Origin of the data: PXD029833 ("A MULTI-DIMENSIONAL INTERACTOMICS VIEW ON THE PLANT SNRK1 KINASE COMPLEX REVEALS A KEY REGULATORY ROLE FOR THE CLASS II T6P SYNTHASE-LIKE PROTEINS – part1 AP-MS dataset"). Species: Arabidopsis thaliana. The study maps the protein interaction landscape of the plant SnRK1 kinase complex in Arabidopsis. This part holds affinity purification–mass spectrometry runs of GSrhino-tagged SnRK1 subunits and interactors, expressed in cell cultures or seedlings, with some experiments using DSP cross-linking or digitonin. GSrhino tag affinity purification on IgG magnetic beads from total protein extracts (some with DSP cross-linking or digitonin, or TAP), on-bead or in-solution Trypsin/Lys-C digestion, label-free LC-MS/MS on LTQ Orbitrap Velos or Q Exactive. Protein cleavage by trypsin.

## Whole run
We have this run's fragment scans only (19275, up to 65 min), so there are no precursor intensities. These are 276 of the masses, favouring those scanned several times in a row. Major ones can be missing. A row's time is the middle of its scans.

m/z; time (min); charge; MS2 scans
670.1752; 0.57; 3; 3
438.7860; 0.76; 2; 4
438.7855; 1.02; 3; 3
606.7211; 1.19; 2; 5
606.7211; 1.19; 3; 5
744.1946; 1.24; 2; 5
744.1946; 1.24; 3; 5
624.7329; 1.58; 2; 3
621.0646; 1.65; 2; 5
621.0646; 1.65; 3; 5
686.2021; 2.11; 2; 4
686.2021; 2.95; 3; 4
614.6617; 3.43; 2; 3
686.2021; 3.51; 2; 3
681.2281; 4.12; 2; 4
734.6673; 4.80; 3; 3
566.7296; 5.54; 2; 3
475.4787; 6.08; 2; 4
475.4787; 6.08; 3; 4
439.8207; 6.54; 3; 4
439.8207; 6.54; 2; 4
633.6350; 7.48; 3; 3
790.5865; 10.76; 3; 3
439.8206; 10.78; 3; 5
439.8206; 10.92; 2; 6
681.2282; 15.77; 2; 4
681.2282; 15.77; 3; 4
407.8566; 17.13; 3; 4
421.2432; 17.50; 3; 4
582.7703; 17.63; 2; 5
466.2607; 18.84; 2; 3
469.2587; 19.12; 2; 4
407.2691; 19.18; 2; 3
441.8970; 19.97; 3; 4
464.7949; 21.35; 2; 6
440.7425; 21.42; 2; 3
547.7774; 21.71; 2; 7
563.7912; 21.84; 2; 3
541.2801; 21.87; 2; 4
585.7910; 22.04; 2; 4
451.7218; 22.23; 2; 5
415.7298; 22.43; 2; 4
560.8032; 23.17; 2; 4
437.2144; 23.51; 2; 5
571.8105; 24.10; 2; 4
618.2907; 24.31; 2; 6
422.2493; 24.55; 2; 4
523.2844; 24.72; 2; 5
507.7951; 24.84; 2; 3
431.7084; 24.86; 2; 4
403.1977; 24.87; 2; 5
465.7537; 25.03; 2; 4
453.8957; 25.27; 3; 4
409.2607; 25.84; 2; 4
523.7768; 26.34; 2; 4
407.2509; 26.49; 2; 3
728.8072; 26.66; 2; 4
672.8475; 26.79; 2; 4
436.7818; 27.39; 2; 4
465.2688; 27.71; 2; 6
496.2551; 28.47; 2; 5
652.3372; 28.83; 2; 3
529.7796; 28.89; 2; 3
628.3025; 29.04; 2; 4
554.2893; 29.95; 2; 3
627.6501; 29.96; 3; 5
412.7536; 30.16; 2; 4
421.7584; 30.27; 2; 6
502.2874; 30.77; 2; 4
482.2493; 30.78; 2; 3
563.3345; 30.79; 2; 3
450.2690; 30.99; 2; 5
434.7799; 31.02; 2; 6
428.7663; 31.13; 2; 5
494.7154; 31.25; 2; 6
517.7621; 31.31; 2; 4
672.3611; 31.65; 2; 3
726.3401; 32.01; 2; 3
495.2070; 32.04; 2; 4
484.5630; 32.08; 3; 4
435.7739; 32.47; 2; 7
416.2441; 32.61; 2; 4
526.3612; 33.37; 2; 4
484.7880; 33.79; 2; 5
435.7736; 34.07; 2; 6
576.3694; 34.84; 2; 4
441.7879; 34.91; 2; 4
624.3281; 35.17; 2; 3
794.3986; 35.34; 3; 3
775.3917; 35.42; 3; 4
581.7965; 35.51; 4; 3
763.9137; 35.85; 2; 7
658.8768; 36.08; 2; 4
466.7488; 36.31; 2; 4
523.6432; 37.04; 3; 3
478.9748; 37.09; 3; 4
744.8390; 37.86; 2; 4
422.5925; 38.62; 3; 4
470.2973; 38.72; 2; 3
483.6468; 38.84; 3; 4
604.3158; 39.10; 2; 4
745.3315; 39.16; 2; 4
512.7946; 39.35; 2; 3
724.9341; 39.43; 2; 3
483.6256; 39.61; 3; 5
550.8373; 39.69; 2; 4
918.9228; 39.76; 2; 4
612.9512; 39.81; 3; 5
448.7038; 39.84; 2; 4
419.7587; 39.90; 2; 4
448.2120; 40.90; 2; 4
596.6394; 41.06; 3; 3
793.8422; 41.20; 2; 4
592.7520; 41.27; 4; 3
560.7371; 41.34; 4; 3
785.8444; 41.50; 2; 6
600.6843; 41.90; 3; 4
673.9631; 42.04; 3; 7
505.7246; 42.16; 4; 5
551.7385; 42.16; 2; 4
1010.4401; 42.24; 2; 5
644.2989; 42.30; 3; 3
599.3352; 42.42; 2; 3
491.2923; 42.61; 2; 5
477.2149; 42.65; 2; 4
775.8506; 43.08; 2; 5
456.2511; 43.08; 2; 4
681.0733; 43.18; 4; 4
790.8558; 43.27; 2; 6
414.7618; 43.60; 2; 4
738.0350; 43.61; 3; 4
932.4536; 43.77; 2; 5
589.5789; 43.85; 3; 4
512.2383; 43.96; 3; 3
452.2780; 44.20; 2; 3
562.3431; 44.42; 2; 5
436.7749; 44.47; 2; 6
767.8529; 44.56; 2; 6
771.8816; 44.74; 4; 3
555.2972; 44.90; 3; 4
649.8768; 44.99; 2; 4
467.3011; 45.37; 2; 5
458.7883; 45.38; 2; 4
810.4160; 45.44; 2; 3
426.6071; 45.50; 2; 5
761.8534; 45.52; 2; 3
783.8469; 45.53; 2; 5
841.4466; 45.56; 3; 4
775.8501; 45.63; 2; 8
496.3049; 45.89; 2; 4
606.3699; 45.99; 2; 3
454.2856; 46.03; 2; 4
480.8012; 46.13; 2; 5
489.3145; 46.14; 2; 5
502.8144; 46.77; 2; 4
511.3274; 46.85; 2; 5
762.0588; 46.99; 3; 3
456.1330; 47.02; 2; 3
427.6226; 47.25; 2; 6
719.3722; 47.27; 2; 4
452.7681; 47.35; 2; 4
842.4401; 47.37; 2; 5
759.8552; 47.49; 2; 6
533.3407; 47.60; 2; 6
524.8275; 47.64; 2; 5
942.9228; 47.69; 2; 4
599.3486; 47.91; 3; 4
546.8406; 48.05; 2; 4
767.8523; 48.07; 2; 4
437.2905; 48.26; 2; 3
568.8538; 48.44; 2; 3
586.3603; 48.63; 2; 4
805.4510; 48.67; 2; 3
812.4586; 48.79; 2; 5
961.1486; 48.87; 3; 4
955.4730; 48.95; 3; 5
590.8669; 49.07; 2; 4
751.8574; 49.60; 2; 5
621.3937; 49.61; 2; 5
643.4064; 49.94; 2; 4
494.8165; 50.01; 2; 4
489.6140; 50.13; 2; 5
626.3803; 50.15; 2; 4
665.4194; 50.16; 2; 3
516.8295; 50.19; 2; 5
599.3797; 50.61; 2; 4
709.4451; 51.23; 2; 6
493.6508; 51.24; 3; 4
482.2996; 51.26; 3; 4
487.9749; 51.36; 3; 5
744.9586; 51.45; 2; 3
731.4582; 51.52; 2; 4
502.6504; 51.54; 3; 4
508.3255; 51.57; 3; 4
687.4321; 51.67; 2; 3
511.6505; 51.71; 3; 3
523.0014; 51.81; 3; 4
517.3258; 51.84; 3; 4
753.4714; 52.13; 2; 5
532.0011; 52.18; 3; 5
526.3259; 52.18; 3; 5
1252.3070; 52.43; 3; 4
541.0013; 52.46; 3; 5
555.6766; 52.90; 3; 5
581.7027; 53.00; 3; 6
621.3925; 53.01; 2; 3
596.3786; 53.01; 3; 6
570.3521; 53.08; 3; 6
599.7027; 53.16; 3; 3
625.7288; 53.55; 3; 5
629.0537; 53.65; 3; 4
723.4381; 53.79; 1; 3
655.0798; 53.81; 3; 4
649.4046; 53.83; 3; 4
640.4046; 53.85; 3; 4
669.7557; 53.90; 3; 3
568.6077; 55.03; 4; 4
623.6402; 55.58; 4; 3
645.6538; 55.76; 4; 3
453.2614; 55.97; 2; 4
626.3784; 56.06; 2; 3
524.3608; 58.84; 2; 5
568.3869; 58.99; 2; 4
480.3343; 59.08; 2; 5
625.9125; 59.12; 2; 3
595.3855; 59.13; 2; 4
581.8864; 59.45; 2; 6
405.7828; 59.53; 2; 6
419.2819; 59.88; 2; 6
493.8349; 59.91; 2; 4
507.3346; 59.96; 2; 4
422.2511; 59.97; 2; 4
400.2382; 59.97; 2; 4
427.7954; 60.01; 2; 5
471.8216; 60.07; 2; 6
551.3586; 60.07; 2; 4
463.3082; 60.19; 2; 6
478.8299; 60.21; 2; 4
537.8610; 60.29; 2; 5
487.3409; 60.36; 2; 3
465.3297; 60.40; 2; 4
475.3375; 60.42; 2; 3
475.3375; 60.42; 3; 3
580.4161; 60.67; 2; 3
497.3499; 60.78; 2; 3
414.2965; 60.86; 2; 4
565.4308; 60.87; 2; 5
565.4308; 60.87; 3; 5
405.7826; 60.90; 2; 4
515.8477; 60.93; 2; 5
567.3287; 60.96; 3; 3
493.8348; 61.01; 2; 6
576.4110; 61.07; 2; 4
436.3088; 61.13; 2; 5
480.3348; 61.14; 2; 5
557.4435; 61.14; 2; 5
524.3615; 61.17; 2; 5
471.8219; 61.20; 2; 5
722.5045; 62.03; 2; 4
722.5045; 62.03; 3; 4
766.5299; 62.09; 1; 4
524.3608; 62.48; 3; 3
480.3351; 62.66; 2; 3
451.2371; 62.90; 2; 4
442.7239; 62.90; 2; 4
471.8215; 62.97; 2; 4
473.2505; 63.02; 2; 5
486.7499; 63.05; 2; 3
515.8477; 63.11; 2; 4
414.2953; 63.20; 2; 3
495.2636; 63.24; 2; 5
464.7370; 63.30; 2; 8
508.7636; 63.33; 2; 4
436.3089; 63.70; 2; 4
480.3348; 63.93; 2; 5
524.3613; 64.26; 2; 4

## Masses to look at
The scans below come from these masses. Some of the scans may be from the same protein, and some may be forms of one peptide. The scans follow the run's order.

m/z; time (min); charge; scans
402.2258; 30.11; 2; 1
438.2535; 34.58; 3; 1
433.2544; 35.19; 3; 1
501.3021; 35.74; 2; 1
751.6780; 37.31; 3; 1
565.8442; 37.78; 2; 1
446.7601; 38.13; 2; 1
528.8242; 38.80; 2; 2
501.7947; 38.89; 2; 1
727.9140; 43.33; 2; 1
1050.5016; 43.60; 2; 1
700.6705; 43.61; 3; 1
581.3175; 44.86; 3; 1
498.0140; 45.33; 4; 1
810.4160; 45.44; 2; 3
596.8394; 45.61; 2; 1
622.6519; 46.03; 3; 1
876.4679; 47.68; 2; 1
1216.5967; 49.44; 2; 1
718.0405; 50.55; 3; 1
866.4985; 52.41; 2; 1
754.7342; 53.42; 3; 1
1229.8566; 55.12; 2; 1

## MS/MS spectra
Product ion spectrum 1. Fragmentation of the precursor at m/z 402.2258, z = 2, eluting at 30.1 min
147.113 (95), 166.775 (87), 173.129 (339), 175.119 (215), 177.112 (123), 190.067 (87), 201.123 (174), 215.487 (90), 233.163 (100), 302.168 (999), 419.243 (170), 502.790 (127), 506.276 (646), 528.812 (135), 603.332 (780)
Assignment: LSPSMLR
How sure: 90%
Other possibilities: none
Identified fragments: a2 at 173.129 | y1 at 175.119 | b2 at 201.123 | y5++ at 302.168 | y3 at 419.243 | y4 at 506.276 | y5 at 603.332

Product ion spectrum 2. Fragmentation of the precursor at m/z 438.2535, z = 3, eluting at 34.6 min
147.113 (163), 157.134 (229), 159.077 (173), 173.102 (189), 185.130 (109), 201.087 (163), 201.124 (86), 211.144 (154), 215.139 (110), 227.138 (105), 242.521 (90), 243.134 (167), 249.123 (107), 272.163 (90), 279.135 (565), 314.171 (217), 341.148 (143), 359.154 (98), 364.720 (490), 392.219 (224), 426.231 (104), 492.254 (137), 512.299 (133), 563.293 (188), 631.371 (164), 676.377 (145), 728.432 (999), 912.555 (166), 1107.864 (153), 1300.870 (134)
Assignment: SAIEALPENLKK
How sure: 99%
Other possibilities: none
Identified fragments: y1 at 147.113 | b2 at 159.077 | b3 at 272.163 | int AIE at 314.171 | int PEN at 341.148 | y6++ at 364.720 | y9-H2O++ at 512.299 | y6 at 728.432 | y8 at 912.555

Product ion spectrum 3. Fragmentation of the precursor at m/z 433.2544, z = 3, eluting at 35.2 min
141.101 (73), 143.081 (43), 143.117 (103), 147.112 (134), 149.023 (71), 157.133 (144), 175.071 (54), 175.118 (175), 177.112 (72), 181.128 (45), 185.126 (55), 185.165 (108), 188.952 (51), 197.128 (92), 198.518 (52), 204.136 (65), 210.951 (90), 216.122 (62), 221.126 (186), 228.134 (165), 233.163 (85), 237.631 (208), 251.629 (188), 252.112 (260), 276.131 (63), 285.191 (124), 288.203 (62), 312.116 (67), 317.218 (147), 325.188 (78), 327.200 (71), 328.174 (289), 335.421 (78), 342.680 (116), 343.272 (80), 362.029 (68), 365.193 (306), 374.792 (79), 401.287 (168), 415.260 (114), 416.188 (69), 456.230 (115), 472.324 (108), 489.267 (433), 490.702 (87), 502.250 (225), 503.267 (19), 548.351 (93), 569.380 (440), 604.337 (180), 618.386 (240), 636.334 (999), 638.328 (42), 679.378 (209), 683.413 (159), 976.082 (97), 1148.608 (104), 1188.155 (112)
Assignment: HNLHLNPALIR
How sure: 99%
Other possibilities: none
Identified fragments: y1 at 175.118 | b4++ at 251.629 | b2 at 252.112 | y5++ at 285.191 | y2 at 288.203 | int LNP at 325.188 | b3 at 365.193 | y3 at 401.287 | y4 at 472.324 | b4 at 502.250 | y5 at 569.380 | y6 at 683.413

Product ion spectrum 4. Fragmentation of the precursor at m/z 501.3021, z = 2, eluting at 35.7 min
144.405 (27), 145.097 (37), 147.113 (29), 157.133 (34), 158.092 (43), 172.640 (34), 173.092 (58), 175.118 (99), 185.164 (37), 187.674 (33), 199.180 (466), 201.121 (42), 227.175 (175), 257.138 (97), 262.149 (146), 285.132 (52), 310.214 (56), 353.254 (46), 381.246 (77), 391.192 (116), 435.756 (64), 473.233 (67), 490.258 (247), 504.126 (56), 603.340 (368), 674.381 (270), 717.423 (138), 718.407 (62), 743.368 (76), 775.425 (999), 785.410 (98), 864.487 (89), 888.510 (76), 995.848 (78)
Assignment: LLTAIVESR
How sure: 99%
Other possibilities: none
Identified fragments: int TA-CO at 145.097 | y1-NH3 at 158.092 | int TA at 173.092 | y1 at 175.118 | a2 at 199.180 | b2 at 227.175 | y2 at 262.149 | b3-H2O at 310.214 | b4-H2O at 381.246 | y3 at 391.192 | y8-H2O++ at 435.756 | y4-NH3 at 473.233 | y4 at 490.258 | y5 at 603.340 | y6 at 674.381 | y7 at 775.425 | y8 at 888.510

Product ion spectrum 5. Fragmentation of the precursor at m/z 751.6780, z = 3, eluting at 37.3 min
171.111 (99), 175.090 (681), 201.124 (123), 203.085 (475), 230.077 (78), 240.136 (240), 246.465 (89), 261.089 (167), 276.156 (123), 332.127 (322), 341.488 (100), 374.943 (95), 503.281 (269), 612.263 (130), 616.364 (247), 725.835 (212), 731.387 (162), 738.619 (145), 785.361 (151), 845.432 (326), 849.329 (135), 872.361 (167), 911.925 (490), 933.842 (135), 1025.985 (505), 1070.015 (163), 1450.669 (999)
Assignment: AMEVDEKPTEDYNDIGGLEK
How sure: 90%
Other possibilities: none
Identified fragments: int IG at 171.111 | a2 at 175.090 | b2 at 203.085 | int ND at 230.077 | int ME at 261.089 | y2 at 276.156 | b3 at 332.127 | y5 at 503.281 | y6 at 616.364 | y13++ at 725.835 | y7 at 731.387 | b7-H2O at 785.361 | y8 at 845.432 | y16++ at 911.925 | y18++ at 1025.985 | y13 at 1450.669

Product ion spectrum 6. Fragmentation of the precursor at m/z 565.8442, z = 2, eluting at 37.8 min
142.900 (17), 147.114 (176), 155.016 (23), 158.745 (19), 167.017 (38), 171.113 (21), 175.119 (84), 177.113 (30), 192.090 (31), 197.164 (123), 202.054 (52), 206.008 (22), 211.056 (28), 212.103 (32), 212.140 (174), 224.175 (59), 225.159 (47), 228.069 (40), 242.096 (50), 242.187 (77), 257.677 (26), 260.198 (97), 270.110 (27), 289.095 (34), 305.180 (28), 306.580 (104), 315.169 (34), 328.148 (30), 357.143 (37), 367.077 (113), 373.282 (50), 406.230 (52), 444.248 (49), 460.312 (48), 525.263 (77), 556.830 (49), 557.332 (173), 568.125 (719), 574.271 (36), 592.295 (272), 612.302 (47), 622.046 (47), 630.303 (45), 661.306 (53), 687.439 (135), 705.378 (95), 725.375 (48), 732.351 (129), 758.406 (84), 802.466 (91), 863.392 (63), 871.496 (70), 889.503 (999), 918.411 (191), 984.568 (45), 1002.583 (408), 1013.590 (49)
Assignment: KISDINSLLK
How sure: 99%
Other possibilities: none
Identified fragments: y1 at 147.114 | b2-H2O at 224.175 | b2-NH3 at 225.159 | b2 at 242.187 | y2 at 260.198 | int INS at 315.169 | y3 at 373.282 | b4 at 444.248 | y4 at 460.312 | parent-H2O++ at 556.830 | b5 at 557.332 | y6 at 687.439 | b7 at 758.406 | y7 at 802.466 | b8 at 871.496 | y8 at 889.503 | b9 at 984.568 | y9 at 1002.583

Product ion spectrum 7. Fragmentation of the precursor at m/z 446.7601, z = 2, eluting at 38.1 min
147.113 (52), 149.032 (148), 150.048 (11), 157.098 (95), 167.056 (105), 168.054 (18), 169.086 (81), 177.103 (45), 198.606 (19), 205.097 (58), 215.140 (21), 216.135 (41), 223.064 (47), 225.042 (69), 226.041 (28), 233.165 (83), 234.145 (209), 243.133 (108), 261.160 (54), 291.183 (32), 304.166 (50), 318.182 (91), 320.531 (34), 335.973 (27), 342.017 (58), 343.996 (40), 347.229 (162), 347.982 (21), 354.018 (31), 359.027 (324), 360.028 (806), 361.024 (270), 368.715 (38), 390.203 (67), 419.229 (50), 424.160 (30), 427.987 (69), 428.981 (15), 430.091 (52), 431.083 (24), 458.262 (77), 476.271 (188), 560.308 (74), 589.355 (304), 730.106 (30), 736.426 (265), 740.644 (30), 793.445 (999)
Assignment: VGFLEISK
How sure: 99%
Other possibilities: none
Identified fragments: y1 at 147.113 | b2 at 157.098 | int GF-CO at 177.103 | int GF at 205.097 | int LE-CO at 215.140 | y2-H2O at 216.135 | int FL-CO at 233.165 | y2 at 234.145 | int LE at 243.133 | int FL at 261.160 | b3 at 304.166 | int GFL at 318.182 | y3 at 347.229 | y6++ at 368.715 | int FLE at 390.203 | y4-H2O at 458.262 | y4 at 476.271 | y5 at 589.355 | y6 at 736.426 | y7 at 793.445

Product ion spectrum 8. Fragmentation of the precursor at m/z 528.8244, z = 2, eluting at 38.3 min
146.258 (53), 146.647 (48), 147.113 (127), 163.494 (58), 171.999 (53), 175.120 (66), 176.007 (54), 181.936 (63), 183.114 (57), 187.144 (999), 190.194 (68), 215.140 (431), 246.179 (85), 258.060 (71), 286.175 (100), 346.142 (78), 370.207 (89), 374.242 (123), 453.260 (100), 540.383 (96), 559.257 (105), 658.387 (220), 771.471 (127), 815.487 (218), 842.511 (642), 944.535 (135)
Assignment: TIALNAVNLK
How sure: 99%
Other possibilities: none
Identified fragments: y1 at 147.113 | a2 at 187.144 | b2 at 215.140 | b3 at 286.175 | int ALNA at 370.207 | y3 at 374.242 | y6 at 658.387 | y7 at 771.471 | y8 at 842.511

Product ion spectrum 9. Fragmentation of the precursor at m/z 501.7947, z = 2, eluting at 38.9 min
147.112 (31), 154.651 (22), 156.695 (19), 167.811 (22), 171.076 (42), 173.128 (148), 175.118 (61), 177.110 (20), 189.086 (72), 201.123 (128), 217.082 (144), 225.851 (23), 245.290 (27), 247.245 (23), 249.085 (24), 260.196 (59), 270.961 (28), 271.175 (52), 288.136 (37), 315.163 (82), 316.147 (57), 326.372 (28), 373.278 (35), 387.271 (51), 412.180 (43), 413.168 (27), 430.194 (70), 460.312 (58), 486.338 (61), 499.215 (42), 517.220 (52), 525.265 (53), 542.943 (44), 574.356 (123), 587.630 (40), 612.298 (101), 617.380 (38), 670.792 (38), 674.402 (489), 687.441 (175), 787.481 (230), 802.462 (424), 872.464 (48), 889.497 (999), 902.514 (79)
Relative to scan 6, this peptide measures about 128.10 Da lighter. Shared peaks include that scan's y1, y2, y3, y4, y6, y7 and y8. Moved by the same mass: scan 6's b4 to 316.147 (b3 here).
Assignment: ISDINSLLK
How sure: 99%
Other possibilities: none
Identified fragments: y1 at 147.112 | a2 at 173.128 | b2 at 201.123 | y2 at 260.196 | int INS at 315.163 | b3 at 316.147 | y3 at 373.278 | int SDIN at 430.194 | y4 at 460.312 | b5-H2O at 525.265 | y5 at 574.356 | b6-H2O at 612.298 | y6 at 687.441 | y7 at 802.462 | y8-NH3 at 872.464 | y8 at 889.497
Likely co-fragmented peptide: TDIGMVVIR, charge 2, m/z 502.28; its peaks: y1 at 175.118 | b2 at 217.082 | y3 at 387.271 | y4 at 486.338 | y5 at 617.380 | y6 at 674.402 | y7 at 787.481 | y8 at 902.514

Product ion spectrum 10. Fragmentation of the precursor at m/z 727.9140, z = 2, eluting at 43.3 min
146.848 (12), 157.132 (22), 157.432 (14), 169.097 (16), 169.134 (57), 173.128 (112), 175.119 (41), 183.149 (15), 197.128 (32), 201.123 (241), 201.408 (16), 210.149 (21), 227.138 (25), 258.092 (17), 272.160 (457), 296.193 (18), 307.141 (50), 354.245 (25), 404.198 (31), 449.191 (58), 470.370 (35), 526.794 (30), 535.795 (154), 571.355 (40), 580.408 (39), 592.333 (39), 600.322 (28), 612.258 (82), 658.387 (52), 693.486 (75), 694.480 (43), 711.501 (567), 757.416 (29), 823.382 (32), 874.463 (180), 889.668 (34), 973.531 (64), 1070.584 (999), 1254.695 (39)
Assignment: SLALPVSESPLSVR
How sure: 99%
Other possibilities: none
Identified fragments: int PV-CO at 169.134 | a2 at 173.128 | y1 at 175.119 | int PV at 197.128 | b2 at 201.123 | b3 at 272.160 | y10-H2O++ at 526.794 | y10++ at 535.795 | y5 at 571.355 | y11++ at 592.333 | y6 at 658.387 | y8 at 874.463 | y9 at 973.531 | y10 at 1070.584 | y12 at 1254.695

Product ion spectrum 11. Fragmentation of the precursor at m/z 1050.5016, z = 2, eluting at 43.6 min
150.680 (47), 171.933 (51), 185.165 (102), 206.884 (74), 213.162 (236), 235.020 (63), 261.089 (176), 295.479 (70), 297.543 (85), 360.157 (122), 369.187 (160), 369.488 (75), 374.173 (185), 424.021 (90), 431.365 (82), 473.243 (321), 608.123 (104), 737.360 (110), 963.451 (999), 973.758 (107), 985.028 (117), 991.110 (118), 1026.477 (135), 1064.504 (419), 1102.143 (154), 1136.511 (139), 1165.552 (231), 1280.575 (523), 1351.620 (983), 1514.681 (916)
Assignment: IVMELYADTTPETAENFR
How sure: 99%
Other possibilities: none
Identified fragments: a2 at 185.165 | b2 at 213.162 | int ME at 261.089 | int VME at 360.157 | int MEL at 374.173 | b4 at 473.243 | y6 at 737.360 | y8 at 963.451 | y9 at 1064.504 | y10 at 1165.552 | y11 at 1280.575 | y12 at 1351.620 | y13 at 1514.681

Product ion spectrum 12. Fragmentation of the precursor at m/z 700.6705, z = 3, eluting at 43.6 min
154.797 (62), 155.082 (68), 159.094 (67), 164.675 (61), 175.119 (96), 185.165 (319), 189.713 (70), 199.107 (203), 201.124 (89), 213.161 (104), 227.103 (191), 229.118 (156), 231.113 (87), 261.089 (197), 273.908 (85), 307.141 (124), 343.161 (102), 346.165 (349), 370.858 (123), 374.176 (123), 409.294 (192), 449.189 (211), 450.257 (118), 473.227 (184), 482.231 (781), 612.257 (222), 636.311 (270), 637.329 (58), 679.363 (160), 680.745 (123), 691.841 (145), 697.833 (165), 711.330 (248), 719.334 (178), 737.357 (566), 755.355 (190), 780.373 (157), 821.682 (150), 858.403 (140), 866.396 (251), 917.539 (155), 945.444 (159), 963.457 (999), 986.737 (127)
Same neutral mass as scan 11, in a different charge state and at about the same time. The peaks in common include scan 11's b2, y6 and y8.
Assignment: IVMELYADTTPETAENFR
How sure: 90%
Other possibilities: none
Identified fragments: y1 at 175.119 | a2 at 185.165 | int TP at 199.107 | b2 at 213.161 | int PE at 227.103 | int ME at 261.089 | int MEL at 374.176 | y8-H2O++ at 473.227 | y8++ at 482.231 | y5 at 636.311 | y6 at 737.357 | y7 at 866.396 | y8-H2O at 945.444 | y8 at 963.457

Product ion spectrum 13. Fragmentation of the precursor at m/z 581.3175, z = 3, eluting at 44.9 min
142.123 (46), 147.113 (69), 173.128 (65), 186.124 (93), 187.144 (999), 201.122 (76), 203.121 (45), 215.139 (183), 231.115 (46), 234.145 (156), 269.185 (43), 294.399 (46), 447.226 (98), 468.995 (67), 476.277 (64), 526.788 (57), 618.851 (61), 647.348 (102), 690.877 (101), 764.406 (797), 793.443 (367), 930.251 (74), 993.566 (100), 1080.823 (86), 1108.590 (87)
Relative to scan 7, the neutral mass is about 849.43 Da heavier. Shared peaks include scan 7's y1, y2, y4 and y7.
Assignment: TIFSGKDTVGFLEISK
How sure: 99%
Other possibilities: none
Identified fragments: y1 at 147.113 | int TV-CO at 173.128 | int GK at 186.124 | a2 at 187.144 | int TV at 201.122 | b2 at 215.139 | y2 at 234.145 | int GFLE at 447.226 | y4 at 476.277 | y11++ at 618.851 | y12++ at 647.348 | y13++ at 690.877 | y14++ at 764.406 | y7 at 793.443 | y9 at 993.566 | y10 at 1108.590

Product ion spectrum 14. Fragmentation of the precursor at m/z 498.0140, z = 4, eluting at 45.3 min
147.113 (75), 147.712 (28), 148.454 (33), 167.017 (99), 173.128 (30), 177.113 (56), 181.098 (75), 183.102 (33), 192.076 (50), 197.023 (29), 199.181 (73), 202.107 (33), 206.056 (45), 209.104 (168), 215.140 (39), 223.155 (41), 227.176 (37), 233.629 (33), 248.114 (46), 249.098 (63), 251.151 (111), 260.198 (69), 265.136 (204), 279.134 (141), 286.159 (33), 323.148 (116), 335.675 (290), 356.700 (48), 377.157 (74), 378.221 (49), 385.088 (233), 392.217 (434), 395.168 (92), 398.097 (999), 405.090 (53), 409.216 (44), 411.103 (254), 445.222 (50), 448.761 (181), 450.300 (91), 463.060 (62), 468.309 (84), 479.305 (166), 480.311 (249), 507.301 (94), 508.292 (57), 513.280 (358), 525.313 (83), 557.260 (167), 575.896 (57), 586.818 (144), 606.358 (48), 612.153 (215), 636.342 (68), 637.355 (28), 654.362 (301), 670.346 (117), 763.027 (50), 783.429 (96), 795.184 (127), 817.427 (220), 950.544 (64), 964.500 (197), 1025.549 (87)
Assignment: AHNPHLLIEFYEQHLK
How sure: 99%
Other possibilities: none
Identified fragments: y1 at 147.113 | int LL-CO at 199.181 | b2 at 209.104 | int HL-CO at 223.155 | int LL at 227.176 | int HL at 251.151 | y2 at 260.198 | b5++ at 279.134 | b3 at 323.148 | b6++ at 335.675 | int EQH-H2O at 377.157 | b7++ at 392.217 | int EQH at 395.168 | y6++ at 409.216 | b8++ at 448.761 | y4-NH3 at 508.292 | b9++ at 513.280 | y4 at 525.313 | b5 at 557.260 | b10++ at 586.818 | y5-H2O at 636.342 | y5 at 654.362 | b6 at 670.346 | b7 at 783.429 | y6 at 817.427 | y7 at 964.500 | b9 at 1025.549

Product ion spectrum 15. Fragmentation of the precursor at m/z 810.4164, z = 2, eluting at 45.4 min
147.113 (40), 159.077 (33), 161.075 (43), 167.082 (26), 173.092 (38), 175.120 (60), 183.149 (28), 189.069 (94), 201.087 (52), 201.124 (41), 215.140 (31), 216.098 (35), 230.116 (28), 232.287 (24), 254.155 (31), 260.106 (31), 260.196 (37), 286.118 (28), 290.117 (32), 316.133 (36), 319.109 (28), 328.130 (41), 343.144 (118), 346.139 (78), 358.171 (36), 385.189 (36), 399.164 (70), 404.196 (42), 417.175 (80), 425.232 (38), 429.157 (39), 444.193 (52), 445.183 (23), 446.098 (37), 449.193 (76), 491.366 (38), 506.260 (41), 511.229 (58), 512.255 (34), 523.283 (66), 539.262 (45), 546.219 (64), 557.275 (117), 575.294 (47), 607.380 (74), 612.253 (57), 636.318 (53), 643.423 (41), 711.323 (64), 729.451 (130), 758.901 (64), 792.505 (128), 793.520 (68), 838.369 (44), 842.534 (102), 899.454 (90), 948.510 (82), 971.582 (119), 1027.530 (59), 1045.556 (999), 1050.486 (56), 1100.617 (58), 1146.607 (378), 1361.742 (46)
Assignment: GMATLTPPIEGYLEK
How sure: 90%
Other possibilities: none
Identified fragments: y1 at 147.113 | a2 at 161.075 | int AT at 173.092 | b2 at 189.069 | int TL at 215.140 | b3 at 260.106 | b4-H2O at 343.144 | y9++ at 523.283 | b6-H2O at 557.275 | y8 at 948.510 | y9 at 1045.556 | y10 at 1146.607

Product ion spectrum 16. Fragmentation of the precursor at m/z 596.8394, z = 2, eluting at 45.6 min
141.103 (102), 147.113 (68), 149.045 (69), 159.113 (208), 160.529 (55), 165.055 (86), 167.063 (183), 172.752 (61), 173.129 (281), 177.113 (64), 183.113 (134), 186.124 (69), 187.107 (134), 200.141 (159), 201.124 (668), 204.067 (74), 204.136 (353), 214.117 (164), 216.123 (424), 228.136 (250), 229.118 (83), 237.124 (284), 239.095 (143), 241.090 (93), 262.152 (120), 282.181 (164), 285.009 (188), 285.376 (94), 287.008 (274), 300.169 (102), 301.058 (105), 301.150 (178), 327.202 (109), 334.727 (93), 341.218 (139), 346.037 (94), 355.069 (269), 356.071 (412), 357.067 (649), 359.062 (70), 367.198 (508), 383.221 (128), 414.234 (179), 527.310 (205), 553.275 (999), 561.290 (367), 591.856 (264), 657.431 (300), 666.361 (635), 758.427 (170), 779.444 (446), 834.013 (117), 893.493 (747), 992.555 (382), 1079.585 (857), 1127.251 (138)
Assignment: ISVNLIWYGK
How sure: 99%
Other possibilities: none
Identified fragments: y1 at 147.113 | a2 at 173.129 | b2-H2O at 183.113 | y2-H2O at 186.124 | y2-NH3 at 187.107 | int NL-CO at 200.141 | b2 at 201.124 | y2 at 204.136 | int VN at 214.117 | int NL at 228.136 | b3-H2O at 282.181 | int IW at 300.169 | int SVN at 301.150 | int VNL at 327.202 | int NLI at 341.218 | y3 at 367.198 | b4 at 414.234 | y4 at 553.275 | y5 at 666.361 | y6 at 779.444 | y7 at 893.493 | y8 at 992.555 | y9 at 1079.585

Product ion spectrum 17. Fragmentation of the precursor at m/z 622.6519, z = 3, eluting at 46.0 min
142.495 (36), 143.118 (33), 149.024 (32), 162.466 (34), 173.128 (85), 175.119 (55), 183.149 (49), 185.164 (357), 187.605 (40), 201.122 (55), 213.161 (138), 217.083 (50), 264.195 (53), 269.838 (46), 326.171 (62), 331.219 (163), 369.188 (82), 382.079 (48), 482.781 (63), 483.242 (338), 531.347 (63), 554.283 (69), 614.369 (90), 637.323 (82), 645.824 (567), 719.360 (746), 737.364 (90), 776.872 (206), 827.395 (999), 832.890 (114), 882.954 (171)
Assignment: VLTDFPIDLDQYDRR
How sure: 99%
Other possibilities: none
Identified fragments: y1 at 175.119 | a2 at 185.164 | b2 at 213.161 | int TD at 217.083 | int PID at 326.171 | y2 at 331.219 | y5++ at 369.188 | y7++ at 483.242 | int PIDLD at 554.283 | y10++ at 645.824 | y11++ at 719.360 | y5 at 737.364 | y12++ at 776.872 | y13++ at 827.395

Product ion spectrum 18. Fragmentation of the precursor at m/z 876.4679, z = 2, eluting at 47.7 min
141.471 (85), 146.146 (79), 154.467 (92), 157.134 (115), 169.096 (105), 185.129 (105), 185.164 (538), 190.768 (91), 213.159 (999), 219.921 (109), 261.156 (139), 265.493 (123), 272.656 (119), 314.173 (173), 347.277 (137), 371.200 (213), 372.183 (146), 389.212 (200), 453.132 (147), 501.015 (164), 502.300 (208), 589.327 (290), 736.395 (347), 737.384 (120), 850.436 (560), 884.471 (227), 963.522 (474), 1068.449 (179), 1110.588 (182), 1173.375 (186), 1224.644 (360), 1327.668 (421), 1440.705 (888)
Assignment: VLVDTNFINFSIQNK
How sure: 99%
Other possibilities: none
Identified fragments: a2 at 185.164 | b2 at 213.159 | y2 at 261.156 | y3-H2O at 371.200 | y3-NH3 at 372.183 | y3 at 389.212 | y4 at 502.300 | y5 at 589.327 | y6 at 736.395 | y7 at 850.436 | y8 at 963.522 | y9 at 1110.588 | y12 at 1440.705

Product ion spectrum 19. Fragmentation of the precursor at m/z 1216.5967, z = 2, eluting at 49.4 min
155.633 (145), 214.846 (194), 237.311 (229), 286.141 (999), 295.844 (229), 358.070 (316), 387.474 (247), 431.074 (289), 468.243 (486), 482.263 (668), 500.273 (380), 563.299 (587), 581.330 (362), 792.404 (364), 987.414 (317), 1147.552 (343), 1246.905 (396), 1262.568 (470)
Assignment: EGVITVADGNTLDNELEVVEGMK
How sure: 60%
Other possibilities: another sequence or form - 40%
Identified fragments: b3 at 286.141 | b5-H2O at 482.263 | b5 at 500.273 | b6-H2O at 581.330 | y10 at 1147.552 | y11 at 1262.568

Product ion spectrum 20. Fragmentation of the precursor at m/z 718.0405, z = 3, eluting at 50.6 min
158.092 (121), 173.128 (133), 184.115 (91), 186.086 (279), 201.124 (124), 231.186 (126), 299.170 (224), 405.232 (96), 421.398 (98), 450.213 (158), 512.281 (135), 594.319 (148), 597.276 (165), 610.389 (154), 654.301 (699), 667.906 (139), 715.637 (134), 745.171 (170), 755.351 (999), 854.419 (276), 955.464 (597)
Assignment: NAINVVLTSADVTVTGFGMSR
How sure: 90%
Other possibilities: none
Identified fragments: a2 at 158.092 | int VT-CO at 173.128 | b2 at 186.086 | int VT at 201.124 | b3 at 299.170 | y4 at 450.213 | b5 at 512.281 | b6-NH3 at 594.319 | y5 at 597.276 | y6 at 654.301 | y7 at 755.351 | y8 at 854.419 | y9 at 955.464

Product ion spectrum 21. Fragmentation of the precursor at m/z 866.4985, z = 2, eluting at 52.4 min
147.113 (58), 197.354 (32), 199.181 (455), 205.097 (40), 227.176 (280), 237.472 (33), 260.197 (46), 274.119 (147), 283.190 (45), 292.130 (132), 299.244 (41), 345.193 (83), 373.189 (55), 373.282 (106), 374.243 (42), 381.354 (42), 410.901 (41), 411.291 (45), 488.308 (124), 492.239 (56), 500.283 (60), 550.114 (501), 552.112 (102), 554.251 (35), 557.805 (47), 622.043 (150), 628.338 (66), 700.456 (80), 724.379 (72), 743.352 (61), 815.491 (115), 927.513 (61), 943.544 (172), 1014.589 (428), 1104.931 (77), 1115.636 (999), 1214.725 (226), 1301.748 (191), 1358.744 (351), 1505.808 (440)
Assignment: LIFGSVTAQDLVDIIK
How sure: 99%
Other possibilities: none
Identified fragments: y1 at 147.113 | a2 at 199.181 | int FG at 205.097 | b2 at 227.176 | y2 at 260.197 | int FGS-H2O at 274.119 | int FGS at 292.130 | y3 at 373.282 | b3 at 374.243 | y4 at 488.308 | b5-H2O at 500.283 | y6 at 700.456 | y7 at 815.491 | y8 at 943.544 | y9 at 1014.589 | y10 at 1115.636 | y12 at 1301.748 | y13 at 1358.744 | y14 at 1505.808

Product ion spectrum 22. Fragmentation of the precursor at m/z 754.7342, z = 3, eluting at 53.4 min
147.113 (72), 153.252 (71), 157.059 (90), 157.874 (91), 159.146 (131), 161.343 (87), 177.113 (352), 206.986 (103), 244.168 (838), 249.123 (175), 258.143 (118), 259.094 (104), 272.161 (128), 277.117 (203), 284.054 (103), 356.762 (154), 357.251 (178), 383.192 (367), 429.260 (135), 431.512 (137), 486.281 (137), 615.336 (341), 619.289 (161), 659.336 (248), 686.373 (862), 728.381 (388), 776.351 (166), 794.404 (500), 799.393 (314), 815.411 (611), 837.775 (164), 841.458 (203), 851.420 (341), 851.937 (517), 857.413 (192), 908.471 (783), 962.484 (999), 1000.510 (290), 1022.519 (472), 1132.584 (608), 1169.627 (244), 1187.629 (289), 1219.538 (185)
Assignment: IGTPGLDYISLGIFEAEELPK
How sure: 99%
Other possibilities: none
Identified fragments: y1 at 147.113 | y2 at 244.168 | int FE-CO at 249.123 | int EE at 259.094 | b3 at 272.161 | int FE at 277.117 | y3 at 357.251 | int PGLD at 383.192 | y5 at 615.336 | int PGLDYI at 659.336 | y6 at 686.373 | b8-H2O at 799.393 | y7 at 815.411 | y8 at 962.484 | y10 at 1132.584 | b12-H2O at 1169.627 | b12 at 1187.629

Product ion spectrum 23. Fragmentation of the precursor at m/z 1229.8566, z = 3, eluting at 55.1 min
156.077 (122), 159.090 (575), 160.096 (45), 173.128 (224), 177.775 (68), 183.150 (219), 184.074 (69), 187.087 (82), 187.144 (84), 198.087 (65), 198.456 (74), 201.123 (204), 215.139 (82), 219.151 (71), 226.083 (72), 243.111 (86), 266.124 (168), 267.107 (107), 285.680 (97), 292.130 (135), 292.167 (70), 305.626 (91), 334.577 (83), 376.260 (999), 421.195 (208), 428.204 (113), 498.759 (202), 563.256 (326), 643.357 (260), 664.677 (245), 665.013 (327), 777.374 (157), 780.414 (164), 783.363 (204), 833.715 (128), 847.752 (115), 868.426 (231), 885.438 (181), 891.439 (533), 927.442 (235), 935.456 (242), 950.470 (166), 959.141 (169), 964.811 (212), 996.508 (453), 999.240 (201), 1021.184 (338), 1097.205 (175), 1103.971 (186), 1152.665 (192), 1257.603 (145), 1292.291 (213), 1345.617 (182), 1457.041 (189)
Assignment: unidentified

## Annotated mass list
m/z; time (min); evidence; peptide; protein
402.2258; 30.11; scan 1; LSPSMLR; NUP1
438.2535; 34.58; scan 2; SAIEALPENLKK; hypothetical protein (A0A384LFU6)
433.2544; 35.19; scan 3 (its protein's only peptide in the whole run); HNLHLNPALIR; BZIP30 (rests on one peptide)
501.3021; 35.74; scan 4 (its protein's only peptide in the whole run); LLTAIVESR; VIP4 (rests on one peptide)
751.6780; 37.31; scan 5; AMEVDEKPTEDYNDIGGLEK; RPT5A (or a close relative)
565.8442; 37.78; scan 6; KISDINSLLK; At3g13860
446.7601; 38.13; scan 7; VGFLEISK; hypothetical protein (A0A178VYP2)
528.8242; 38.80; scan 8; TIALNAVNLK; Uncharacterized protein (A0A178WJA1)
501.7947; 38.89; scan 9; ISDINSLLK; At3g13860
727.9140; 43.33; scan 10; SLALPVSESPLSVR; NUP1
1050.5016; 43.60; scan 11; IVMELYADTTPETAENFR; CYP19-1
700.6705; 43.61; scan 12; IVMELYADTTPETAENFR; CYP19-1
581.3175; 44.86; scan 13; TIFSGKDTVGFLEISK; hypothetical protein (A0A178VYP2)
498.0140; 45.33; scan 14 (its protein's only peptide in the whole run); AHNPHLLIEFYEQHLK; LHP1 (rests on one peptide)
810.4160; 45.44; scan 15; GMATLTPPIEGYLEK; hypothetical protein (A0A384LFU6)
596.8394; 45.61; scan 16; ISVNLIWYGK; EXO
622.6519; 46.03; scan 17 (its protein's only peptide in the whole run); VLTDFPIDLDQYDRR; IWS1 (rests on one peptide)
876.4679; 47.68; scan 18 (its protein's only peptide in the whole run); VLVDTNFINFSIQNK; At2g46230/T3F17.12 (O82346) (rests on one peptide)
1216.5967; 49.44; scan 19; EGVITVADGNTLDNELEVVEGMK (uncertain); At3g13860, if the peptide is right
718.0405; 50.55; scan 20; NAINVVLTSADVTVTGFGMSR; EXO
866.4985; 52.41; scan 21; LIFGSVTAQDLVDIIK; RPL9
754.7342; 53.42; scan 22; IGTPGLDYISLGIFEAEELPK; hypothetical protein (A0A384LFU6)
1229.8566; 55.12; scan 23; no label; -

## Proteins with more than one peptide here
- Scans 1 and 10: 2 peptides of Nuclear pore complex protein NUP1 (NUP1, Q9CAF4). These scans cover residues 377-390 and 445-451 of its 1309 residues.
- Scans 2, 15 and 22: 3 peptides of hypothetical protein (At4g05400, A0A384LFU6). These scans cover residues 136-156, 195-206 and 221-235 of its 250 residues.
- Scans 6 and 9: 2 peptides of Chaperonin CPN60-like 2, mitochondrial (At3g13860, Q93ZM7). These scans cover residues 256-265 of its 572 residues. Scan 19 may belong here too.
- Scans 7 and 13: 2 peptides of hypothetical protein (At2g35605, A0A178VYP2). These scans cover residues 84-99 of its 109 residues.
- Scans 16 and 20: 2 peptides of Protein EXORDIUM (EXO, Q9ZPE7). These scans cover residues 47-56 and 145-165 of its 314 residues.